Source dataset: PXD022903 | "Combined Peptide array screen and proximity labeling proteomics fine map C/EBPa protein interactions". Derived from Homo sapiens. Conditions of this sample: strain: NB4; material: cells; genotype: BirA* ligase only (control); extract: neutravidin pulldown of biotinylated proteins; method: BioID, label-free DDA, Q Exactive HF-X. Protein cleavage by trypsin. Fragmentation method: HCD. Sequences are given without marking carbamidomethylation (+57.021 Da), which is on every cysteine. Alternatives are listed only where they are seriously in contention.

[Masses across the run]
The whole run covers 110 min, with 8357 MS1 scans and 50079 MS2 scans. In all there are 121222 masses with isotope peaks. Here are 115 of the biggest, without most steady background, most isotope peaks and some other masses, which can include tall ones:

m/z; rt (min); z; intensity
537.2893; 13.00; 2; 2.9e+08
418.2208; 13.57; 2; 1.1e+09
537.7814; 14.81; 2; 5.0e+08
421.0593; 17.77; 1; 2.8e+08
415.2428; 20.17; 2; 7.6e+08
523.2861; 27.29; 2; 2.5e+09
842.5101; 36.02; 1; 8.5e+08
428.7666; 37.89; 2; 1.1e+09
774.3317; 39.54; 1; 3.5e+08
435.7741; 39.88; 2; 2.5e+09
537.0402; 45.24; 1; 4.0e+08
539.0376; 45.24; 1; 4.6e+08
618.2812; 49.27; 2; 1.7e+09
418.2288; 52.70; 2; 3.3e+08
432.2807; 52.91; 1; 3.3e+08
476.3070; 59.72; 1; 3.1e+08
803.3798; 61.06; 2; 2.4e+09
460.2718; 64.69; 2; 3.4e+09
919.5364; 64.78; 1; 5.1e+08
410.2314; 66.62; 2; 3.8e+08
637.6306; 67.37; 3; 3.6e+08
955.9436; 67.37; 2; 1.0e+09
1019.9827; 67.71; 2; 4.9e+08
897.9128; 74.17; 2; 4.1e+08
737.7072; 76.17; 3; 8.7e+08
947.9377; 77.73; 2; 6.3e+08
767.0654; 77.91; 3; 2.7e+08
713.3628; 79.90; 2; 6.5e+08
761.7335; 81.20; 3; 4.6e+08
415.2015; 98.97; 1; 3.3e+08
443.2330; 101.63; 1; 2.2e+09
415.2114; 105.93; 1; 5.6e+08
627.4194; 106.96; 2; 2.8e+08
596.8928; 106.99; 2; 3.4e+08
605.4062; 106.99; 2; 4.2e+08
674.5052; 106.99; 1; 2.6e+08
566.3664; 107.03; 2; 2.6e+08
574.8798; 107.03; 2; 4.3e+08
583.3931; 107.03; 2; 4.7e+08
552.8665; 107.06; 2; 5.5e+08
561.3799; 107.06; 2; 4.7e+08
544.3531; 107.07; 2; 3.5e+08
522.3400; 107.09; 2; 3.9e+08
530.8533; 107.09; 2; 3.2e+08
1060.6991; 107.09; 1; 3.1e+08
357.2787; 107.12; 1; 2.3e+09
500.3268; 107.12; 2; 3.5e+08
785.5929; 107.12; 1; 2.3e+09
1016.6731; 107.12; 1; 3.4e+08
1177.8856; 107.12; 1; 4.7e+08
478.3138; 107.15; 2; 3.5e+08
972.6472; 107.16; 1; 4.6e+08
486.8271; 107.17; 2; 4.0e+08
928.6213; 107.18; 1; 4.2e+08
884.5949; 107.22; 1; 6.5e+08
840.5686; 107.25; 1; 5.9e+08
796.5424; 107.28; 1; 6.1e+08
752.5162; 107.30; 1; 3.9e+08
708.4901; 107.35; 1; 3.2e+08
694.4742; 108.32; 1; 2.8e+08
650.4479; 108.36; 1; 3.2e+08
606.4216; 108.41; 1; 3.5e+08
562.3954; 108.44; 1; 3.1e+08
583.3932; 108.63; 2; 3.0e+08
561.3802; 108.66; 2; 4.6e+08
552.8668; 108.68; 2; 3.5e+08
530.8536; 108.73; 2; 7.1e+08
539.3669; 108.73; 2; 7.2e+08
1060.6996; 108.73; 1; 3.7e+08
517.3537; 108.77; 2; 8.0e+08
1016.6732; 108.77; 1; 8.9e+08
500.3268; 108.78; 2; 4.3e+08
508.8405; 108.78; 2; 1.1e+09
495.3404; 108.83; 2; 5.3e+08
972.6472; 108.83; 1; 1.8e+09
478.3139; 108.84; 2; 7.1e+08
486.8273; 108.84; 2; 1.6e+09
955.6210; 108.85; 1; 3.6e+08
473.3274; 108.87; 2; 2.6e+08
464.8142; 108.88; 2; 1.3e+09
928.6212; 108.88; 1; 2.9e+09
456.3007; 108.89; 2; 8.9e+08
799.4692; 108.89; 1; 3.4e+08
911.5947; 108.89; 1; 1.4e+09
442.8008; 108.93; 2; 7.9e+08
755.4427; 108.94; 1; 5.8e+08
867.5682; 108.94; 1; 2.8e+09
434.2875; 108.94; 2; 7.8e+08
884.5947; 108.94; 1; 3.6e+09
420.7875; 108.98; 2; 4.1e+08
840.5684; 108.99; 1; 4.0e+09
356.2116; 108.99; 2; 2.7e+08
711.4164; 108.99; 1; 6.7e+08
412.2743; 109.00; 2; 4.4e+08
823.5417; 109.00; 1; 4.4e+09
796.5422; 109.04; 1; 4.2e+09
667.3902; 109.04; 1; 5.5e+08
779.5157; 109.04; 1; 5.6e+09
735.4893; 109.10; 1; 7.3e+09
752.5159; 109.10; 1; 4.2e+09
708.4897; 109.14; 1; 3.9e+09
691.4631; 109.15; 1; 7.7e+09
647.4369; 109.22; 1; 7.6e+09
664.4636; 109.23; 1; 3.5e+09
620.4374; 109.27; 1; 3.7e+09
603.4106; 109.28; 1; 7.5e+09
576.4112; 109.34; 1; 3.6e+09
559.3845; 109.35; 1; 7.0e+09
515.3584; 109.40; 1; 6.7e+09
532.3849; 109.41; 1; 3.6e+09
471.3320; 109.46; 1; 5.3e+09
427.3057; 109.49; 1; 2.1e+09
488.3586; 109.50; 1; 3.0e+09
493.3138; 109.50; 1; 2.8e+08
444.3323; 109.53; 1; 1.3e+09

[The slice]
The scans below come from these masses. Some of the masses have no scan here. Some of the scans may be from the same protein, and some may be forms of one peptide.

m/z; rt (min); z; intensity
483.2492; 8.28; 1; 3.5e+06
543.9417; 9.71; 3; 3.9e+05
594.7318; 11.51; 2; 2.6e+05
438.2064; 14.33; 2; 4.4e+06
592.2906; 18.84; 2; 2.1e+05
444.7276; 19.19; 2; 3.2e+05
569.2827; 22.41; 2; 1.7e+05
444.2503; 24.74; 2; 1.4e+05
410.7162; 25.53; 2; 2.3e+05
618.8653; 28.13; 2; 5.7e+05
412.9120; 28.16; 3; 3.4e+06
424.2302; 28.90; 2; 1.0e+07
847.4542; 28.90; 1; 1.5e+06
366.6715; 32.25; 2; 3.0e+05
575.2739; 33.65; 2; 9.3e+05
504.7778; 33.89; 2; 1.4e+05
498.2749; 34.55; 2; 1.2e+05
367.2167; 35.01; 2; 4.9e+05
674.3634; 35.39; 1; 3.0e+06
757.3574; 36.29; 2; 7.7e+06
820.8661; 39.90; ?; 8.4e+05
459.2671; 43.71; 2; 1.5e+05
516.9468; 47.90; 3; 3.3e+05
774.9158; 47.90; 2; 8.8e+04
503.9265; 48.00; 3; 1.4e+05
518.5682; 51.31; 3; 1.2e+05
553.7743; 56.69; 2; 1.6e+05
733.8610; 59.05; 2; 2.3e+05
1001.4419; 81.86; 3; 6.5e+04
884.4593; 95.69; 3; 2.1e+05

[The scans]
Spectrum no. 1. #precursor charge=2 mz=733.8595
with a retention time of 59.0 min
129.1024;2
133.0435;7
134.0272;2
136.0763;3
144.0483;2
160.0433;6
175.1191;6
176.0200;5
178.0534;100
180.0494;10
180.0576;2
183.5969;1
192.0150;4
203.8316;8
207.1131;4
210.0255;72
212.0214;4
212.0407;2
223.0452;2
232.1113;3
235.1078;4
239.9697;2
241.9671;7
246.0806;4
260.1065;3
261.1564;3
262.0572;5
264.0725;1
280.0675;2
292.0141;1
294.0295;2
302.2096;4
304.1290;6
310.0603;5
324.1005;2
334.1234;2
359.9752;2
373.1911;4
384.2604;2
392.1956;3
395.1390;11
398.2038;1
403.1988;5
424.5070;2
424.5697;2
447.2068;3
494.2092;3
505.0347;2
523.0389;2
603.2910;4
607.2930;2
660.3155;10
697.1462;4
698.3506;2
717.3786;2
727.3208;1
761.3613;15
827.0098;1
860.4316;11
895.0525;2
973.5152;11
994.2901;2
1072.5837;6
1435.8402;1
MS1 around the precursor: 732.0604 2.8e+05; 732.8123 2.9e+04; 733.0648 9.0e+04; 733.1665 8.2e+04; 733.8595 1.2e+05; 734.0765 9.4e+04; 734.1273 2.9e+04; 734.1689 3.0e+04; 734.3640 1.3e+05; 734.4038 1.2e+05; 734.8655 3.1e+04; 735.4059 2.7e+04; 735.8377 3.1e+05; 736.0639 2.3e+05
Best hit: AYCVLVTGPNMGGK - 99%
Annotated peaks: 261.1564: y3; 392.1956: y4; 603.2910: y6; 660.3155: y7; 761.3613: y8; 860.4316: y9; 973.5152: y10; 1072.5837: y11; 235.1078: b2; 395.1390: b3; 494.2092: b4; 607.2930: b5; 129.1024: y1-18; 207.1131: a2; 373.1911: int CVL; 133.0435: Imm-C(cam); 136.0763: Imm-Y

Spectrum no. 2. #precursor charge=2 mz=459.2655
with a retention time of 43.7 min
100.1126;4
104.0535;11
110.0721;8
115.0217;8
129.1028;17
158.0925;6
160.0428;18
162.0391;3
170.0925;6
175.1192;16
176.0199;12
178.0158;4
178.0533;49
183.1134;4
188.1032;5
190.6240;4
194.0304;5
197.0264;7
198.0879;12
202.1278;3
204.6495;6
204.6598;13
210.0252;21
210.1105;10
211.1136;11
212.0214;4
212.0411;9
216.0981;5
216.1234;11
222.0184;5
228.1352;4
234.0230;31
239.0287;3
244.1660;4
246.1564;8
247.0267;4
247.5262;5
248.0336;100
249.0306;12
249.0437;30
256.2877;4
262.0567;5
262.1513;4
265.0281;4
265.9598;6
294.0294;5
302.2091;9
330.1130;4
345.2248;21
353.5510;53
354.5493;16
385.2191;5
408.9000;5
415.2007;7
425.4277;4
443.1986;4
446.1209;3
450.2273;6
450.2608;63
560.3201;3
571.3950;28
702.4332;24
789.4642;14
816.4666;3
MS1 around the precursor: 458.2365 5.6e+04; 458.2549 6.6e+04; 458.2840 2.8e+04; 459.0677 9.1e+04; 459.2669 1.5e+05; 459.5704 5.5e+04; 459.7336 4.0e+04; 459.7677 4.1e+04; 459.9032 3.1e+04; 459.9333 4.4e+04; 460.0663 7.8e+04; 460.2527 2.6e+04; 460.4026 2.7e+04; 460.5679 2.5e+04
Best hit: QSMILVAR - 99%
Annotated peaks: 175.1192: y1; 246.1564: y2; 345.2248: y3; 571.3950: y5; 702.4332: y6; 789.4642: y7; 216.0981: b2; 158.0925: y1-17; 198.0879: b2-18; 330.1130: b3-17; 443.1986: b4-17; 188.1032: a2; 450.2608: precursor-18^2+; 104.0535: Imm-M

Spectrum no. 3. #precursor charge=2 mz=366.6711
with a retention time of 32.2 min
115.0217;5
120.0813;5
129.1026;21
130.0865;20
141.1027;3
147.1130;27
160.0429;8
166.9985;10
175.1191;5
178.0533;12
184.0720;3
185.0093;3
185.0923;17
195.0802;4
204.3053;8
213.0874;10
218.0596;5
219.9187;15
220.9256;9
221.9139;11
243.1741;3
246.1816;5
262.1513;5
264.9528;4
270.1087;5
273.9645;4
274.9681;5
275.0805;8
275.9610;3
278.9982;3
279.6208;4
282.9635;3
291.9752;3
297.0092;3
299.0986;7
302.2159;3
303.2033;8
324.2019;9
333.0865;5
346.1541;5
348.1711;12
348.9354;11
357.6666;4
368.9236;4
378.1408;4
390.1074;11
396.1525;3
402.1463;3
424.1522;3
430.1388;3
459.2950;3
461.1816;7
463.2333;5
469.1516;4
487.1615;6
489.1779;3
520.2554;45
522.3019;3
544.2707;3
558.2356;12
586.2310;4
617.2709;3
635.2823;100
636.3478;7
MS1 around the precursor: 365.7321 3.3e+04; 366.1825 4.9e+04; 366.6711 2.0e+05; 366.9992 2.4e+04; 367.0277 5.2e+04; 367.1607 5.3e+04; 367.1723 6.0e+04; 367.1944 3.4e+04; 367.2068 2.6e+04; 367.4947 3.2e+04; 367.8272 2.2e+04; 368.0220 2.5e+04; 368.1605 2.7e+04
Best hit: PDGCGVK - 99%
Annotated peaks: 147.1130: y1; 246.1816: y2; 303.2033: y3; 463.2333: y4; 520.2554: y5; 635.2823: y6; 213.0874: b2; 270.1087: b3; 430.1388: b4; 487.1615: b5; 586.2310: b6; 129.1026: y1-18; 130.0865: y1-17; 617.2709: y6-18; 469.1516: b5-18; 185.0923: a2; 402.1463: a4; 558.2356: a6; 357.6666: precursor-18^2+; 218.0596: int GC; 275.0805: int GCG; 333.0865: int DGC; 390.1074: int DGCG

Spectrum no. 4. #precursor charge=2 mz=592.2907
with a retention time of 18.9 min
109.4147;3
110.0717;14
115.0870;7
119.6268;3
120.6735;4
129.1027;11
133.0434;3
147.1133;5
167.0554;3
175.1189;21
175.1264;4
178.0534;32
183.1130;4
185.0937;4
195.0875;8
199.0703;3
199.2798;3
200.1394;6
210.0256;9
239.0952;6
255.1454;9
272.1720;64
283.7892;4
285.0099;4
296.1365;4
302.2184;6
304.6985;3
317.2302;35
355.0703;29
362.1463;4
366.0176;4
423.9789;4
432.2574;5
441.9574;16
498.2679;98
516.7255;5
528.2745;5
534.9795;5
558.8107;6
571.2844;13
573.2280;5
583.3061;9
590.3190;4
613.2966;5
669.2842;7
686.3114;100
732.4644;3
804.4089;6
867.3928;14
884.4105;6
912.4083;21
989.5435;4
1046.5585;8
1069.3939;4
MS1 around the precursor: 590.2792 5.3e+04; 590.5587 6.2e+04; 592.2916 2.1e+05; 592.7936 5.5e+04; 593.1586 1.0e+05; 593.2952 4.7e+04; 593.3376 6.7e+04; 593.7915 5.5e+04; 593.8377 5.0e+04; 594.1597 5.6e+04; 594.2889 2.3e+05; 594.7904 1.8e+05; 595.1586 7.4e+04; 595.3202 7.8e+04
Best hit: RGELDDPEPR - 90%
Annotated peaks: 175.1189: y1; 272.1720: y2; 498.2679: y4; 613.2966: y5; 571.2844: b5; 686.3114: b6; 912.4083: b8; 255.1454: y2-17; 669.2842: b6-17; 884.4105: a8

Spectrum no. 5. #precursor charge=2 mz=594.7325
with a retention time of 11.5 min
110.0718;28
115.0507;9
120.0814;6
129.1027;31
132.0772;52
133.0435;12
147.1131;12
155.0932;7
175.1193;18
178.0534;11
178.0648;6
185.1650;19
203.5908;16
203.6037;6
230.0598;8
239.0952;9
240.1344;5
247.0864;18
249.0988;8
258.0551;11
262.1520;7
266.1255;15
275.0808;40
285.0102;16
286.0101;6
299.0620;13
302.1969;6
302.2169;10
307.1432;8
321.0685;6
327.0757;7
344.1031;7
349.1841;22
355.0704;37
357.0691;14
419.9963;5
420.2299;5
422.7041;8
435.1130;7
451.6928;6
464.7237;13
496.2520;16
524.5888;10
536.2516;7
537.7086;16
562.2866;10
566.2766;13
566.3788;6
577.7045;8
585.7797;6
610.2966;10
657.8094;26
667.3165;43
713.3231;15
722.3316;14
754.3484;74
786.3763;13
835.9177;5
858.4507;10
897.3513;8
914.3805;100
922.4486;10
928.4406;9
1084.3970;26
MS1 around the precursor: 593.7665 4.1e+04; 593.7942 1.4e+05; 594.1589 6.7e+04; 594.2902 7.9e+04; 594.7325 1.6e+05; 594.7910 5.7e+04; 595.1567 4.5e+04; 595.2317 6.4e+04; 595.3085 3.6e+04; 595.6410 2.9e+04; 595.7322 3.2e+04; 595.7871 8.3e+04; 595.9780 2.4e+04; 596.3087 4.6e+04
Best hit: NCCSGNFSSR - 99%
Annotated peaks: 175.1193: y1; 262.1520: y2; 349.1841: y3; 496.2520: y4; 610.2966: y5; 667.3165: y6; 754.3484: y7; 914.3805: y8; 537.7086: y9^2+; 275.0808: b2; 435.1130: b3; 897.3513: y8-17; 258.0551: b2-17; 247.0864: a2; 120.0814: Imm-F; 133.0435: Imm-C(cam)

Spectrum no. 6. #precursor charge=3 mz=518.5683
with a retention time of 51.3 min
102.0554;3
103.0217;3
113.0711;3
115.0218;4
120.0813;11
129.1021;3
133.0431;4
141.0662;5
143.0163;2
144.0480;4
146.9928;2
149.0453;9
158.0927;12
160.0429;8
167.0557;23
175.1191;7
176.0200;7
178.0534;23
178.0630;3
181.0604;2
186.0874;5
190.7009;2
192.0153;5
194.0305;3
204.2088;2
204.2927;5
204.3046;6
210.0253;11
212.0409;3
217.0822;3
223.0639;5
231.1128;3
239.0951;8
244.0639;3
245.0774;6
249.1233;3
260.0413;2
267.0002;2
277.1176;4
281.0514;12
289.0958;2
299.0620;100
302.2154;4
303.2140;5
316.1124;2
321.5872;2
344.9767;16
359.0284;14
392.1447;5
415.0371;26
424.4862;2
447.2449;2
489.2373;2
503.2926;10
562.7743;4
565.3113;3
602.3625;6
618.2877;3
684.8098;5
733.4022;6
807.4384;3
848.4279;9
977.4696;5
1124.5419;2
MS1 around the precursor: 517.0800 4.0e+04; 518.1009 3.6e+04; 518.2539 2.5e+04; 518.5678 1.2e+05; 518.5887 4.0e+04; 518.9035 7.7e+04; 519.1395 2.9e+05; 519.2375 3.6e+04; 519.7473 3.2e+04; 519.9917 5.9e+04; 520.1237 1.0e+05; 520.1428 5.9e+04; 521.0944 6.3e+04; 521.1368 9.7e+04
Best hit: NADEFEDMVAEKR - 99%
Annotated peaks: 175.1191: y1; 303.2140: y2; 503.2926: y4; 602.3625: y5; 733.4022: y6; 848.4279: y7; 977.4696: y8; 489.2373: y8^2+; 1124.5419: y9; 562.7743: y9^2+; 684.8098: y11^2+; 186.0874: b2; 618.2877: y10-18^2+; 158.0927: a2; 102.0554: Imm-E; 120.0813: Imm-F

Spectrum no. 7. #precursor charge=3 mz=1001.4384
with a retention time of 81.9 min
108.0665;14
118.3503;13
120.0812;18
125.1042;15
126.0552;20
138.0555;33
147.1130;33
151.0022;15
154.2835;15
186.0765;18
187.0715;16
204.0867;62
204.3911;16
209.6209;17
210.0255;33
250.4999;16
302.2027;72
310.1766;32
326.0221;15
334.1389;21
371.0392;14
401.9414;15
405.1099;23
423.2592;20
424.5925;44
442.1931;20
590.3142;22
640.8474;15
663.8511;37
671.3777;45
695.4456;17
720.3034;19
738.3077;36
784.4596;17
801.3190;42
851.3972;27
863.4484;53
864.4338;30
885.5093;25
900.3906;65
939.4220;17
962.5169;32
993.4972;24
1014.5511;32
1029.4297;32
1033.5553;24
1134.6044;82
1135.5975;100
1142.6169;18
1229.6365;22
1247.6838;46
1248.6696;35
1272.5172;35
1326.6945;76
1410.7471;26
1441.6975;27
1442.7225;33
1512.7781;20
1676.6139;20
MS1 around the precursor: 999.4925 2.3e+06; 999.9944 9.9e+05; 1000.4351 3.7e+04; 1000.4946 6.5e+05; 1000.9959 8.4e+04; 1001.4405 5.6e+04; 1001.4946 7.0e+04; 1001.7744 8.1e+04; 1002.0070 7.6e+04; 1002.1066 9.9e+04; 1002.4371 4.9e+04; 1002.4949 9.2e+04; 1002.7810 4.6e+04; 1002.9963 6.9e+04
Best hit: LGHMACMVENECEDPSQETITFLYK - 99%
Annotated peaks: 147.1130: y1; 310.1766: y2; 423.2592: y3; 671.3777: y5; 784.4596: y6; 885.5093: y7; 1014.5511: y8; 1142.6169: y9; 1229.6365: y10; 1326.6945: y11; 663.8511: y11^2+; 801.3190: b7; 900.3906: b8; 1029.4297: b9; 1272.5172: b11; 1676.6139: b14; 405.1099: int CED; 442.1931: int PSQE; 120.0812: Imm-F

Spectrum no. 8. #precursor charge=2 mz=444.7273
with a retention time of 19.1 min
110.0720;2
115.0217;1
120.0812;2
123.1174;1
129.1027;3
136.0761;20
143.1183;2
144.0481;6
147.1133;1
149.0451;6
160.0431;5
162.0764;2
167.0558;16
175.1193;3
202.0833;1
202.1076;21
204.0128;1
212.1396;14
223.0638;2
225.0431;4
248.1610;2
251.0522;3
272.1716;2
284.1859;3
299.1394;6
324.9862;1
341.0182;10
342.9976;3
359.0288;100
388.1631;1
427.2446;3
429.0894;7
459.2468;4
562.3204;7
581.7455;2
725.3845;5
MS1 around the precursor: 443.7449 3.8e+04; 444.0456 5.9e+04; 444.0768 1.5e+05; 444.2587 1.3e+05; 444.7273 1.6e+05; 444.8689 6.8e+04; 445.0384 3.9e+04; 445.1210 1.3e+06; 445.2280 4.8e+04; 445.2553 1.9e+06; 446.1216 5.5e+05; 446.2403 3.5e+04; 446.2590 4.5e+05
Best hit: YYSNLTK - 98%
Annotated peaks: 147.1133: y1; 248.1610: y2; 562.3204: y5; 725.3845: y6; 129.1027: y1-18; 299.1394: a2; 136.0761: Imm-Y

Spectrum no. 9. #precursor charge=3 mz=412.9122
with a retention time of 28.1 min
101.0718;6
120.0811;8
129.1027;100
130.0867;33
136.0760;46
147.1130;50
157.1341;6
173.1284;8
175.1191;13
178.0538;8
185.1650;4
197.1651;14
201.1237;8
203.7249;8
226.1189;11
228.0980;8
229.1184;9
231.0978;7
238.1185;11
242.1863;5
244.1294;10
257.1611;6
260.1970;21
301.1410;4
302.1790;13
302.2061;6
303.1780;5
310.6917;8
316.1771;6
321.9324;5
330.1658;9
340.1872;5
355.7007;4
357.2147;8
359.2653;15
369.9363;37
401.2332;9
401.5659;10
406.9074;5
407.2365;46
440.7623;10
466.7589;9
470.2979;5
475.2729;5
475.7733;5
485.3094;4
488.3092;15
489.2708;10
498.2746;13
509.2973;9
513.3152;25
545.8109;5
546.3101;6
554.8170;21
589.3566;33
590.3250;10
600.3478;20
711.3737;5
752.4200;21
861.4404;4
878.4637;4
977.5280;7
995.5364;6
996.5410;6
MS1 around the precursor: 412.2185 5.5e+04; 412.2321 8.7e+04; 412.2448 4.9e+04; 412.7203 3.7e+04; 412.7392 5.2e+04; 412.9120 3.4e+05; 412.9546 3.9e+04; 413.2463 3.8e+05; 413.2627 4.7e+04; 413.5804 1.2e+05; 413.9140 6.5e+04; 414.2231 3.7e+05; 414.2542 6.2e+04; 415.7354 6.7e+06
Best hit: KIDKYTEVLK - 99%
Annotated peaks: 147.1130: y1; 260.1970: y2; 359.2653: y3; 488.3092: y4; 589.3566: y5; 752.4200: y6; 440.7623: y7^2+; 995.5364: y8; 498.2746: y8^2+; 554.8170: y9^2+; 242.1863: b2; 357.2147: b3; 485.3094: b4; 878.4637: b7; 977.5280: b8; 489.2708: b8^2+; 545.8109: b9^2+; 129.1027: y1-18; 130.0867: y1-17; 470.2979: y4-18; 340.1872: b3-17; 316.1771: b5-17^2+; 861.4404: b7-17; 406.9074: precursor-18^3+; 407.2365: precursor-17^3+; 201.1237: int ID-28; 229.1184: int ID; 231.0978: int TE; 244.1294: int DK; 330.1658: int TEV; 136.0760: Imm-Y; 546.3101: b9^2+ iso1; 996.5410: y8 iso1

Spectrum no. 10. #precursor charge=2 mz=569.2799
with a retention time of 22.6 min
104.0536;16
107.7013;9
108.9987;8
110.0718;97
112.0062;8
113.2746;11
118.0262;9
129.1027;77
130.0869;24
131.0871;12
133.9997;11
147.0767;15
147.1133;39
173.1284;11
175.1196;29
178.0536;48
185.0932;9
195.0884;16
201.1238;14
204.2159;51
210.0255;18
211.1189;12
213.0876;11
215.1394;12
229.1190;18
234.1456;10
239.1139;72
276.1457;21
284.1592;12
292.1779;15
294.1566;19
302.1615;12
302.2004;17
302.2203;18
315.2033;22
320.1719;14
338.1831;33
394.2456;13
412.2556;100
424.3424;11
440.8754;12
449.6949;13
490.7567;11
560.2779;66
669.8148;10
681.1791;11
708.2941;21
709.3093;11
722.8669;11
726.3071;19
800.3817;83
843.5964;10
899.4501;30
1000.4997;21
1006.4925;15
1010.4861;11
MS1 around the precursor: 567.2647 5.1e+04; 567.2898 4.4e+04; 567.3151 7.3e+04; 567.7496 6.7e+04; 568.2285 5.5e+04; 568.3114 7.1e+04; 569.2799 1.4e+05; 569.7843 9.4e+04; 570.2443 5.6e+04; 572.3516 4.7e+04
Best hit: HTVPCMPPAK - 99%
Annotated peaks: 147.1133: y1; 315.2033: y3; 412.2556: y4; 800.3817: y7; 899.4501: y8; 1000.4997: y9; 239.1139: b2; 338.1831: b3; 726.3071: b6; 129.1027: y1-18; 130.0869: y1-17; 201.1238: y2-17; 394.2456: y4-18; 320.1719: b3-18; 708.2941: b6-18; 211.1189: a2; 560.2779: precursor-18^2+; 104.0536: Imm-M; 110.0718: Imm-H

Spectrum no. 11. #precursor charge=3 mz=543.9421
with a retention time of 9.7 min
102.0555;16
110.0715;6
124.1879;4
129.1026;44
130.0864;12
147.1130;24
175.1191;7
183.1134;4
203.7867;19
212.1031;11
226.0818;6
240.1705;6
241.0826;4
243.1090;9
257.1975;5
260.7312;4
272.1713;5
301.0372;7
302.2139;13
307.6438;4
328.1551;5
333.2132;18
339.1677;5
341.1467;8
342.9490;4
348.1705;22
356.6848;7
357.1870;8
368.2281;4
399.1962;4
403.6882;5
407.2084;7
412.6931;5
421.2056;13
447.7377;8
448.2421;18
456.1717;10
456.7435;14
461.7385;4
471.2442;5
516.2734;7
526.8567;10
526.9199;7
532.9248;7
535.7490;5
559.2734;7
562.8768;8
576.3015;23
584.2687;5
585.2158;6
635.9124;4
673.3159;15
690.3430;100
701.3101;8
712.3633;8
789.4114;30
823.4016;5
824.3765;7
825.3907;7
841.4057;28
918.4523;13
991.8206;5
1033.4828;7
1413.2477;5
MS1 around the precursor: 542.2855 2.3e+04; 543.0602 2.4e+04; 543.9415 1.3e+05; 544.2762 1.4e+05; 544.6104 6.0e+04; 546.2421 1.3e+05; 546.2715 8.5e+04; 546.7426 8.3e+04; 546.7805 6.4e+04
Best hit: KKPNEDEVNQDSVK - 99%
Annotated peaks: 147.1130: y1; 333.2132: y3; 448.2421: y4; 576.3015: y5; 690.3430: y6; 789.4114: y7; 918.4523: y8; 1033.4828: y9; 257.1975: b2; 129.1026: b2^2+; 712.3633: b6; 356.6848: b6^2+; 841.4057: b7; 421.2056: b7^2+; 130.0864: y1-17; 559.2734: y5-17; 673.3159: y6-17; 240.1705: b2-17; 348.1705: b6-17^2+; 823.4016: b7-18; 824.3765: b7-17; 412.6931: b7-17^2+; 461.7385: b8-18^2+; 212.1031: int PN; 243.1090: int NQ; 341.1467: int PNE; 456.1717: int PNED; 585.2158: int PNEDE; 102.0555: Imm-E

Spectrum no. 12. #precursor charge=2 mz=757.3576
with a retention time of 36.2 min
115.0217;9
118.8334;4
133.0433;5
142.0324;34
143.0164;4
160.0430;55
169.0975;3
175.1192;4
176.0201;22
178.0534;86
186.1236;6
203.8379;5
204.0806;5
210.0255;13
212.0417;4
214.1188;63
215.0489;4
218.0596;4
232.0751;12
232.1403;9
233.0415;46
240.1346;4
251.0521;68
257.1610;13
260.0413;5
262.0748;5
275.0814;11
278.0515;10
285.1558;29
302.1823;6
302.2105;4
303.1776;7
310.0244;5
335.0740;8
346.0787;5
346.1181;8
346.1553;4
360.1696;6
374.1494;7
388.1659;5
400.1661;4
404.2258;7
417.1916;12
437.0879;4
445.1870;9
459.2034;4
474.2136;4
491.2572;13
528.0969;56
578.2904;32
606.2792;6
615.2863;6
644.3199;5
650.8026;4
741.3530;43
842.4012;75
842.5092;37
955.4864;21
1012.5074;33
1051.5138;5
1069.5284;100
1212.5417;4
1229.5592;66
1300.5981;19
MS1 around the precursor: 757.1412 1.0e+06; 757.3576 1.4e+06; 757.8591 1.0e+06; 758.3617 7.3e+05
Best hit: GGVACGGLTYSSTAGR - 99%
Annotated peaks: 175.1192: y1; 232.1403: y2; 303.1776: y3; 404.2258: y4; 491.2572: y5; 578.2904: y6; 741.3530: y7; 842.4012: y8; 955.4864: y9; 1012.5074: y10; 1069.5284: y11; 1229.5592: y12; 615.2863: y12^2+; 1300.5981: y13; 650.8026: y13^2+; 214.1188: b3; 285.1558: b4; 445.1870: b5; 1051.5138: y11-18; 1212.5417: y12-17; 606.2792: y12-18^2+; 186.1236: a3; 257.1610: a4; 417.1916: a5; 204.0806: int AC-28; 218.0596: int CG; 232.0751: int AC; 275.0814: int CGG; 346.1181: int ACGG; 388.1659: int GVAC; 133.0433: Imm-C(cam)

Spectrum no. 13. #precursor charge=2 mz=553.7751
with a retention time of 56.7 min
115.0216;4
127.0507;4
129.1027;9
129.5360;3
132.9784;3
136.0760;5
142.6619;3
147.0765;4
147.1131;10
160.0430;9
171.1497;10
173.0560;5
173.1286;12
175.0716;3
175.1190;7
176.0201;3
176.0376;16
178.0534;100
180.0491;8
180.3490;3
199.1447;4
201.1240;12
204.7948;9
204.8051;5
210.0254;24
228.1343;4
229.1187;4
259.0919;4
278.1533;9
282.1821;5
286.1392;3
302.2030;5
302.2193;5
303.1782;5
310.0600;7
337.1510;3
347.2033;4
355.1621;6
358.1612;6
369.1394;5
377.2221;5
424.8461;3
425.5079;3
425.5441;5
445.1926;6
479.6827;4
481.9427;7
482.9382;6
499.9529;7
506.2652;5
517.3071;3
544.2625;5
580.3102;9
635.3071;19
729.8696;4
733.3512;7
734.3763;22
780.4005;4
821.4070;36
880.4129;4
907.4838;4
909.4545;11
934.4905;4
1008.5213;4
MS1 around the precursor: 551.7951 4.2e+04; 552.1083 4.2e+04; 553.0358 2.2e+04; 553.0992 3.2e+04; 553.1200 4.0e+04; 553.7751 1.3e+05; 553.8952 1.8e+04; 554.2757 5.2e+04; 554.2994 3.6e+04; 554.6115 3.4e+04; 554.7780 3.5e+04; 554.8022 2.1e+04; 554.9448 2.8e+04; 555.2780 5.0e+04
Best hit: GDLSVEEVMK - 99%
Annotated peaks: 147.1131: y1; 278.1533: y2; 377.2221: y3; 506.2652: y4; 635.3071: y5; 734.3763: y6; 821.4070: y7; 934.4905: y8; 173.0560: b2; 286.1392: b3; 129.1027: y1-18; 355.1621: b4-18; 358.1612: int VEE; 445.1926: int SVEE

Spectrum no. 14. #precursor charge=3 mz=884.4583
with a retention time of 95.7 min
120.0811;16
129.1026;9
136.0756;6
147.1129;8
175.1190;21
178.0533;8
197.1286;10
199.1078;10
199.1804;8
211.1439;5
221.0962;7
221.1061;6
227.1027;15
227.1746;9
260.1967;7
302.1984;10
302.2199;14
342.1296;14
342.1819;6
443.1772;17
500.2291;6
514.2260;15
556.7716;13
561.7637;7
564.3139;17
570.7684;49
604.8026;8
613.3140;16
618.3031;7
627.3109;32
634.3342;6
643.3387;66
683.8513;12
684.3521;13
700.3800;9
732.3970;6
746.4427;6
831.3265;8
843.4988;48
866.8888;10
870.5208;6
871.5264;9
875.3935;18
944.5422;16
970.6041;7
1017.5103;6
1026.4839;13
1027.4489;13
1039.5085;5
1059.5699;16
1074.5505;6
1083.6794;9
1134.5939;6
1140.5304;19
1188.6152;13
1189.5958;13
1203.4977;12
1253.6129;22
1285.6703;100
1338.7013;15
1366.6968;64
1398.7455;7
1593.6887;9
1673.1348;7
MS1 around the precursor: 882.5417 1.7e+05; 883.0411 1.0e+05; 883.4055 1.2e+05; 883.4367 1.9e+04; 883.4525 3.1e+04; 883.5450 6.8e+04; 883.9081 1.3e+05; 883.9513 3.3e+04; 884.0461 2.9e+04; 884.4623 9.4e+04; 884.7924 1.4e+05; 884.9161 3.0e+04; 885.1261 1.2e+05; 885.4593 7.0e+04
Best hit: GGDGPMCRPVILLPEDTPPFLELK - 99%
Annotated peaks: 147.1129: y1; 260.1967: y2; 746.4427: y6; 843.4988: y7; 944.5422: y8; 1059.5699: y9; 1188.6152: y10; 1285.6703: y11; 643.3387: y11^2+; 1398.7455: y12; 831.3265: b8; 1027.4489: b10; 514.2260: b10^2+; 1140.5304: b11; 570.7684: b11^2+; 1253.6129: b12; 627.3109: b12^2+; 1366.6968: b13; 683.8513: b13^2+; 129.1026: y1-18; 634.3342: y11-18^2+; 561.7637: b11-18^2+; 618.3031: b12-18^2+; 1338.7013: a13; 197.1286: int PV; 199.1078: int TP; 199.1804: int IL-28; 211.1439: int LP; 227.1027: int PE; 227.1746: int IL; 342.1296: int PED; 342.1819: int PPF; 443.1772: int PEDT; 120.0811: Imm-F; 684.3521: b13^2+ iso1

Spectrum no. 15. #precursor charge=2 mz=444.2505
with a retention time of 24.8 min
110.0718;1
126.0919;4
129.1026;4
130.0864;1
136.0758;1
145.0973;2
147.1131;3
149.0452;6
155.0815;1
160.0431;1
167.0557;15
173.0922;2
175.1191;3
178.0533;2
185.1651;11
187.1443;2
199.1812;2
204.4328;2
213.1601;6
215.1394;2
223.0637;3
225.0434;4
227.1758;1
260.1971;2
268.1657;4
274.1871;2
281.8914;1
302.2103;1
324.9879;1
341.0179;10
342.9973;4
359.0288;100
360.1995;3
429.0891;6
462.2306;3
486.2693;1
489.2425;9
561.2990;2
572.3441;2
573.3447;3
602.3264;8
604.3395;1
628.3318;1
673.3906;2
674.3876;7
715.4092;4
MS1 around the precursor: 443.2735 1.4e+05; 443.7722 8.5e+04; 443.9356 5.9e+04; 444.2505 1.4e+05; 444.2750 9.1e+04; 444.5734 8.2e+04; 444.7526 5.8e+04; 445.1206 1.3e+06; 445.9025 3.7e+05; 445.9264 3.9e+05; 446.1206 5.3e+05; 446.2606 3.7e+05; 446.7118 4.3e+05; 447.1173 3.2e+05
Best hit: ATLIEANR - 90%
Annotated peaks: 175.1191: y1; 360.1995: y3; 489.2425: y4; 602.3264: y5; 715.4092: y6; 173.0922: b2; 155.0815: b2-18; 268.1657: b3-18; 145.0973: a2

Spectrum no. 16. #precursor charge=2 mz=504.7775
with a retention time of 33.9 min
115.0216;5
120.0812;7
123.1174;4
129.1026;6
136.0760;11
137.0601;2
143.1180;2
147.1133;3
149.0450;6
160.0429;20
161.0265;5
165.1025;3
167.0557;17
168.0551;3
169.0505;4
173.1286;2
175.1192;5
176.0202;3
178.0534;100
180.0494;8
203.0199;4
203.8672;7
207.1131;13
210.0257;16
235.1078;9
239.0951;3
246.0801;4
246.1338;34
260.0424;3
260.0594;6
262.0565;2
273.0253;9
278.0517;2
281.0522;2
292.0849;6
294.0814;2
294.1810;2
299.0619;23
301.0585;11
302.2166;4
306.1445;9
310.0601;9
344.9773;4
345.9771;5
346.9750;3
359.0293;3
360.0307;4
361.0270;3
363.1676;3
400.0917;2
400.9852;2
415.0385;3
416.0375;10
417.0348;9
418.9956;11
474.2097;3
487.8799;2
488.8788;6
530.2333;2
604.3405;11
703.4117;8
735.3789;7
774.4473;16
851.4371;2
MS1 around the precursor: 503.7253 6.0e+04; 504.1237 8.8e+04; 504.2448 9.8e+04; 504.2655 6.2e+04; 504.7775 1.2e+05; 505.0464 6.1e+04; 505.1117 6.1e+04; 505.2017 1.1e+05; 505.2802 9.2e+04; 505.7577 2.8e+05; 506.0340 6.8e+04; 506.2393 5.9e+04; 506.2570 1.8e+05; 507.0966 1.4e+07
Best hit: SFASGSALIR - 90%
Annotated peaks: 175.1192: y1; 703.4117: y7; 774.4473: y8; 235.1078: b2; 306.1445: b3; 207.1131: a2; 120.0812: Imm-F

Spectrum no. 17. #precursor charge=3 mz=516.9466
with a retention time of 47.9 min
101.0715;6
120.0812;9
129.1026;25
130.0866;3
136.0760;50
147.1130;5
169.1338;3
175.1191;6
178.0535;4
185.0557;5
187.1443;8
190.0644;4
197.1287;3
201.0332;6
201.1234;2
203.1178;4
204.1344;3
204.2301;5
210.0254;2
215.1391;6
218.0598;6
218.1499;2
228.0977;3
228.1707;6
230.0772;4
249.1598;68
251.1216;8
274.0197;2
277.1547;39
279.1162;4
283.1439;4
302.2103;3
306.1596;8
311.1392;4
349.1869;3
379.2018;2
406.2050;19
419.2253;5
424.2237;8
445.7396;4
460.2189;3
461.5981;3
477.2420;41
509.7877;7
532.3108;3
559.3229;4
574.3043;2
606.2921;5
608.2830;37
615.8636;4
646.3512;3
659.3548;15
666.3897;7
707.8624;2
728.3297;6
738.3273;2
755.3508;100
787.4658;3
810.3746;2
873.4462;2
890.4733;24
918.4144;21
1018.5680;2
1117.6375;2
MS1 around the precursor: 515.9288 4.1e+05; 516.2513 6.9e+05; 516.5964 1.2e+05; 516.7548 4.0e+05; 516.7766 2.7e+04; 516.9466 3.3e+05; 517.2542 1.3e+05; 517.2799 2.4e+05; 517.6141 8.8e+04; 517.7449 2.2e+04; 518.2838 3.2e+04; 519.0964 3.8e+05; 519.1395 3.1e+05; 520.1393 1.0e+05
Best hit: GCTIVKPFNLSQGK - 99%
Annotated peaks: 147.1130: y1; 204.1344: y2; 419.2253: y4; 532.3108: y5; 646.3512: y6; 890.4733: y8; 445.7396: y8^2+; 1018.5680: y9; 509.7877: y9^2+; 1117.6375: y10; 559.3229: y10^2+; 615.8636: y11^2+; 666.3897: y12^2+; 218.0598: b2; 659.3548: b6; 129.1026: y1-18; 130.0866: y1-17; 873.4462: y8-17; 190.0644: a2; 101.0715: Imm-Q; 120.0812: Imm-F
Looks chimeric with: IYFMAGSSR [z=2] - 175.1191: y1; 277.1547: b2; 406.2050: y4; 424.2237: b3; 477.2420: y5; 608.2830: y6; 755.3508: y7; 918.4144: y8

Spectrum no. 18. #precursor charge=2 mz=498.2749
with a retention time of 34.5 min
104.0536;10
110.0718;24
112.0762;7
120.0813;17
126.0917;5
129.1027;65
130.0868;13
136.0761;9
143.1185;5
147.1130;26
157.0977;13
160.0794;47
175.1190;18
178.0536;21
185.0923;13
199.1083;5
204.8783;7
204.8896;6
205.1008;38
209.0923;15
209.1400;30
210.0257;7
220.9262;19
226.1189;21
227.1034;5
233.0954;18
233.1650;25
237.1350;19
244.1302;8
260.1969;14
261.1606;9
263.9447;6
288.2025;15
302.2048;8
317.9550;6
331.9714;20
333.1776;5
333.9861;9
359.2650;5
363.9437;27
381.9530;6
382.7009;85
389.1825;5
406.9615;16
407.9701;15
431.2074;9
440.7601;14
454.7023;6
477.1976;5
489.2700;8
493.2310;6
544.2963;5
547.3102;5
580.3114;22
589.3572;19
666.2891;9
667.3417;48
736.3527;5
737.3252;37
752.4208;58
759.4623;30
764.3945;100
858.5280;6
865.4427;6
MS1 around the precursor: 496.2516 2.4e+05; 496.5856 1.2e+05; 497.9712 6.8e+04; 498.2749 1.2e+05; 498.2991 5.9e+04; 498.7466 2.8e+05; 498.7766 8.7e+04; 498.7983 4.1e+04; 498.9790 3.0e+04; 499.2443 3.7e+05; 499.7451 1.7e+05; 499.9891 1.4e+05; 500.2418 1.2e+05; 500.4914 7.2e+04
Relative to scan 9, this peptide measures about 241.18 Da lighter. The peaks in common include that scan's y1, y2, y3, y5, y6 and y7^2+. Moved by the same mass: that scan's b4 to 244.1302 (b2 here), b8 to 736.3527 (b6 here).
Best hit: DKYTEVLK - 99%
Annotated peaks: 147.1130: y1; 260.1969: y2; 359.2650: y3; 589.3572: y5; 752.4208: y6; 440.7601: y7^2+; 244.1302: b2; 736.3527: b6; 129.1027: y1-18; 130.0868: y1-17; 226.1189: b2-18; 227.1034: b2-17; 389.1825: b3-18; 489.2700: precursor-18^2+; 136.0761: Imm-Y

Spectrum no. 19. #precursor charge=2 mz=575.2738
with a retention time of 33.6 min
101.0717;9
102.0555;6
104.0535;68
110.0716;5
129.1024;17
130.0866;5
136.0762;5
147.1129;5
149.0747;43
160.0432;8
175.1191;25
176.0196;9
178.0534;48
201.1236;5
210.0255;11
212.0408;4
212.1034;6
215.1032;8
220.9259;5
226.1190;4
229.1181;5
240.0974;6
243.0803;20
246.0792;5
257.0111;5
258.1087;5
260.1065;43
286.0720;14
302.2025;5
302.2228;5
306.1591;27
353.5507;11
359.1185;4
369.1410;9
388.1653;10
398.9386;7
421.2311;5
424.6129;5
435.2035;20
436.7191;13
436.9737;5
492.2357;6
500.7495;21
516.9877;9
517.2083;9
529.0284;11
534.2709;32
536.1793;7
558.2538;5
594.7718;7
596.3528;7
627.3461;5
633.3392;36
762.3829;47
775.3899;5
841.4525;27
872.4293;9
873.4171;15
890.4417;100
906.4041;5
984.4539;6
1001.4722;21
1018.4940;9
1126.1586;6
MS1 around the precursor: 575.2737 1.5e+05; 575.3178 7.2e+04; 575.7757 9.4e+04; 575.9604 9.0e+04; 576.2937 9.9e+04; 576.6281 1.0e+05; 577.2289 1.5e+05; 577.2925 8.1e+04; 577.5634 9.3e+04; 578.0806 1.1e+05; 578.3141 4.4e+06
Best hit: MQQEVVEMR - 99%
Annotated peaks: 175.1191: y1; 306.1591: y2; 435.2035: y3; 534.2709: y4; 633.3392: y5; 762.3829: y6; 890.4417: y7; 1018.4940: y8; 260.1065: b2; 388.1653: b3; 517.2083: b4; 872.4293: y7-18; 873.4171: y7-17; 436.7191: y7-18^2+; 1001.4722: y8-17; 500.7495: y8-18^2+; 243.0803: b2-17; 201.1236: int EV-28; 229.1181: int EV; 240.0974: int QE-18; 258.1087: int QE; 101.0717: Imm-Q; 102.0555: Imm-E; 104.0535: Imm-M

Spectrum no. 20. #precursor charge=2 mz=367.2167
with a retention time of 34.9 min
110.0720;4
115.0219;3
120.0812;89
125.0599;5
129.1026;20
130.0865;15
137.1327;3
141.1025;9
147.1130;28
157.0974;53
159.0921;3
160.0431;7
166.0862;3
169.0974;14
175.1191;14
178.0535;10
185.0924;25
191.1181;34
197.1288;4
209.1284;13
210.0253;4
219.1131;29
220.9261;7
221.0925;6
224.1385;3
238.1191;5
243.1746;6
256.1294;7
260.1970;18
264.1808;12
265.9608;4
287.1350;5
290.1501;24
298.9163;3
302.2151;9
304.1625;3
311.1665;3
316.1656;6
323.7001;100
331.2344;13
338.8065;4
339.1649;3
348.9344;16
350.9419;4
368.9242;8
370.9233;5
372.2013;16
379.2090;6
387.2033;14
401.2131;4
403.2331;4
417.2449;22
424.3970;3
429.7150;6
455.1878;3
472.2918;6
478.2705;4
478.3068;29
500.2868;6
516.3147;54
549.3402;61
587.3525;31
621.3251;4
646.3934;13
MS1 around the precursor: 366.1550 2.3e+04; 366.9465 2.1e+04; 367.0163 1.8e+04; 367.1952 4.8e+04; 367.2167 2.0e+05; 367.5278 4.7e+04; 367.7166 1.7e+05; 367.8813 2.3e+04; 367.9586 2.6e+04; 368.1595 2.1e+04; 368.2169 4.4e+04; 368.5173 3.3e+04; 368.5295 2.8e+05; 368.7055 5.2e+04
Best hit: SPAFALK - 99%
Annotated peaks: 147.1130: y1; 260.1970: y2; 331.2344: y3; 478.3068: y4; 549.3402: y5; 646.3934: y6; 323.7001: y6^2+; 185.0924: b2; 256.1294: b3; 129.1026: y1-18; 130.0865: y1-17; 238.1191: b3-18; 157.0974: a2; 141.1025: int PA-28; 169.0974: int PA; 191.1181: int AF-28; 219.1131: int AF; 290.1501: int AFA; 316.1656: int PAF; 387.2033: int PAFA; 403.2331: int AFAL; 500.2868: int PAFAL; 120.0812: Imm-F

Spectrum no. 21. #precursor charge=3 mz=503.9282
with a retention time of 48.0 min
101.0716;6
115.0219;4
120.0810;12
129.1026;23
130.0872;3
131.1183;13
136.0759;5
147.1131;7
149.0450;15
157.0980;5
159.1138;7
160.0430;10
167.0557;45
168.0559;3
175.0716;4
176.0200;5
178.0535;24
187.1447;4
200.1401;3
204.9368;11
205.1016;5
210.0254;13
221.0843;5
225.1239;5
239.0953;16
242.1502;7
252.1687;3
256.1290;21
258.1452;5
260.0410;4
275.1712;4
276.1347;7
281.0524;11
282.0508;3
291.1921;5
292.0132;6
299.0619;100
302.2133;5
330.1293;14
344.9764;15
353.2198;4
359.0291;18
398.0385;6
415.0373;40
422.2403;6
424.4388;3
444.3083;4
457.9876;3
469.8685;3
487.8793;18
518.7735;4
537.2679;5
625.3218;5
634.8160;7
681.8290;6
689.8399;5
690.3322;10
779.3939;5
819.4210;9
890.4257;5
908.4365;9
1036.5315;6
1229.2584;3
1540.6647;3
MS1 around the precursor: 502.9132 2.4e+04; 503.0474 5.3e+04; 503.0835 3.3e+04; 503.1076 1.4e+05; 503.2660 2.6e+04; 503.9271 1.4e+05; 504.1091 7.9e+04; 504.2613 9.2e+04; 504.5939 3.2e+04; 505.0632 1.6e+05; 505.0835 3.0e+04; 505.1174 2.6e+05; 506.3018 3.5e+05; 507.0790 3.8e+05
Best hit: LQTMKEELDFQK - 99%
Annotated peaks: 147.1131: y1; 275.1712: y2; 422.2403: y3; 537.2679: y4; 779.3939: y6; 908.4365: y7; 1036.5315: y8; 518.7735: y8^2+; 634.8160: y10^2+; 242.1502: b2; 129.1026: y1-18; 130.0872: y1-17; 258.1452: y2-17; 890.4257: y7-18; 689.8399: y11-18^2+; 690.3322: y11-17^2+; 225.1239: b2-17; 101.0716: Imm-Q; 120.0810: Imm-F

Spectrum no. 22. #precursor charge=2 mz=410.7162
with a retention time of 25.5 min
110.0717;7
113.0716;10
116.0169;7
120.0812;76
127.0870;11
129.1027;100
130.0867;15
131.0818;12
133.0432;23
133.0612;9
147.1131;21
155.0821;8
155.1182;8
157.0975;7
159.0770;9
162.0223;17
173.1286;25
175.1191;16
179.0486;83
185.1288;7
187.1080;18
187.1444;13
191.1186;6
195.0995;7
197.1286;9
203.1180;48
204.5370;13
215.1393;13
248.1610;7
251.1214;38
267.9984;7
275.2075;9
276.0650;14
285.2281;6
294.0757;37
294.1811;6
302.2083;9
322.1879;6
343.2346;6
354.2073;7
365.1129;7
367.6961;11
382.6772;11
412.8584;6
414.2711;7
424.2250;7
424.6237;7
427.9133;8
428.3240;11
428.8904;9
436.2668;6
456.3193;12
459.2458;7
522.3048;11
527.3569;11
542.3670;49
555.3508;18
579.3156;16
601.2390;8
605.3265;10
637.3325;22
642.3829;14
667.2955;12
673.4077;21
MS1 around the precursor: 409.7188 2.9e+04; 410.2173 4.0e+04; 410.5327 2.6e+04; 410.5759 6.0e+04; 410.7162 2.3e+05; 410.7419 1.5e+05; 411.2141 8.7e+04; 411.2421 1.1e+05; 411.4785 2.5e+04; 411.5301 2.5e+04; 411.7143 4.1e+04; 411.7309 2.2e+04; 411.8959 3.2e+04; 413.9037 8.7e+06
Best hit: KITIADC - 90%
Annotated peaks: 179.0486: y1; 294.0757: y2; 365.1129: y3; 343.2346: b3; 456.3193: b4; 527.3569: b5; 642.3829: b6; 276.0650: y2-18; 428.3240: a4; 133.0432: Imm-C(cam)

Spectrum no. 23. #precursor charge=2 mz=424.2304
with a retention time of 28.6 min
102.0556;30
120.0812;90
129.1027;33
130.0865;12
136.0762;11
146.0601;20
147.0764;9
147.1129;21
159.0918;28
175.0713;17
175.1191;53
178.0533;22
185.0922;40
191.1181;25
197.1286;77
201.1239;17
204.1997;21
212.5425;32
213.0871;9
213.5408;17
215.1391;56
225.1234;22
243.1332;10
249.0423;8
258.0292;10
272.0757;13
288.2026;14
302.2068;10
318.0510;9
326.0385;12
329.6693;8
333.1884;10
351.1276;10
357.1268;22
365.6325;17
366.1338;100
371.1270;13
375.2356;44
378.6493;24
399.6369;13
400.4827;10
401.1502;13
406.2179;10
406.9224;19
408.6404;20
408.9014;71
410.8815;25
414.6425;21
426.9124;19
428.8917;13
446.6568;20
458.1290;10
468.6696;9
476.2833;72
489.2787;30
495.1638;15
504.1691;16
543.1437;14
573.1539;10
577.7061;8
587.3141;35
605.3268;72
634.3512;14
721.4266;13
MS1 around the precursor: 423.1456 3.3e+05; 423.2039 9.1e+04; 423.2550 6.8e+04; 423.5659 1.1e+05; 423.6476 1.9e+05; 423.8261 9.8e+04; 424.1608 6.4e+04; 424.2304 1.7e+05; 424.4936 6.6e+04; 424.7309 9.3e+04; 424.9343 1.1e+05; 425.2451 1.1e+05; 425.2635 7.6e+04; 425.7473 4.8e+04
Best hit: ELETSLR - 99%
Annotated peaks: 175.1191: y1; 288.2026: y2; 375.2356: y3; 476.2833: y4; 605.3268: y5; 243.1332: b2; 587.3141: y5-18; 225.1234: b2-18; 102.0556: a1; 215.1391: a2

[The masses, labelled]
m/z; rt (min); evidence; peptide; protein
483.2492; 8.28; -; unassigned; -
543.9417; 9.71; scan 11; KKPNEDEVNQDSVK; KIAA1143
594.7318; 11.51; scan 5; NCCSGNFSSR; KRTAP13-1 (or a close relative), a contaminant
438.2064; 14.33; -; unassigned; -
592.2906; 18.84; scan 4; RGELDDPEPR; EEF2K
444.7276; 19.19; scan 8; YYSNLTK; EEF2K
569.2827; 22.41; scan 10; HTVPCMPPAK; TPX2
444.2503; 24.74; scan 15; ATLIEANR; FMNL1
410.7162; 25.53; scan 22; KITIADC; PPIA (or a close relative)
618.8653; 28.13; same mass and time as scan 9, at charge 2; KIDKYTEVLK; RPL13A
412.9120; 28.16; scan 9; KIDKYTEVLK; RPL13A
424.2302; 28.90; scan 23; ELETSLR; FMNL1
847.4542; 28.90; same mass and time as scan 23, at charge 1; ELETSLR; FMNL1
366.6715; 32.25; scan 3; PDGCGVK; RPL10 (or a close relative)
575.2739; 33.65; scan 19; MQQEVVEMR; TPX2
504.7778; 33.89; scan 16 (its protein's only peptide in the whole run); SFASGSALIR; ZNF850 (rests on one peptide)
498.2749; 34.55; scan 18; DKYTEVLK; RPL13A
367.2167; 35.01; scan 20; SPAFALK; TPX2
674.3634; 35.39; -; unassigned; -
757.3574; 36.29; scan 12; GGVACGGLTYSSTAGR; -
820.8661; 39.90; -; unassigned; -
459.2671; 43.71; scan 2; QSMILVAR; EEF2K
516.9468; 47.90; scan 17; GCTIVKPFNLSQGK; TPX2
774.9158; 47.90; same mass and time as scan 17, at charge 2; GCTIVKPFNLSQGK; TPX2
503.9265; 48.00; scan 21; LQTMKEELDFQK; LMNA
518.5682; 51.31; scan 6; NADEFEDMVAEKR; RPL10
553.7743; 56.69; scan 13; GDLSVEEVMK; KIAA1143
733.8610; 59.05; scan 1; AYCVLVTGPNMGGK; MSH6
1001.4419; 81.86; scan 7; LGHMACMVENECEDPSQETITFLYK; MSH6
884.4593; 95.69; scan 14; GGDGPMCRPVILLPEDTPPFLELK; MSH6

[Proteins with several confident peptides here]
- Scans 1, 7 and 14: 3 peptides of DNA mismatch repair protein Msh6 (MSH6, P52701). These scans cover residues 1069-1092, 1127-1140 and 1264-1288 of its 1360 residues.
- Scans 2, 4 and 8: 3 peptides of Eukaryotic elongation factor 2 kinase (EEF2K, O00418). These scans cover residues 59-65, 448-457 and 611-618 of its 725 residues.
- Scans 3 and 6: 2 peptides of Large ribosomal subunit protein uL16 (RPL10, P27635). These scans cover residues 177-189 and 192-198 of its 214 residues. 1 of the peptides could also come from a close relative.
- Scans 9 and 18: 2 peptides of Large ribosomal subunit protein uL13 (RPL13A, P40429). These scans cover residues 188-197 of its 203 residues.
- Scans 10, 17, 19 and 20: 4 peptides of Targeting protein for Xklp2 (TPX2, Q9ULW0). These scans cover residues 194-203, 221-229, 300-313 and 486-492 of its 747 residues.
- Scans 11 and 13: 2 peptides of Uncharacterized protein KIAA1143 (KIAA1143, Q96AT1). These scans cover residues 65-74 and 119-132 of its 154 residues.
- Scans 15 and 23: 2 peptides of Formin-like protein 1 (FMNL1, O95466). These scans cover residues 123-129 and 707-714 of its 1100 residues.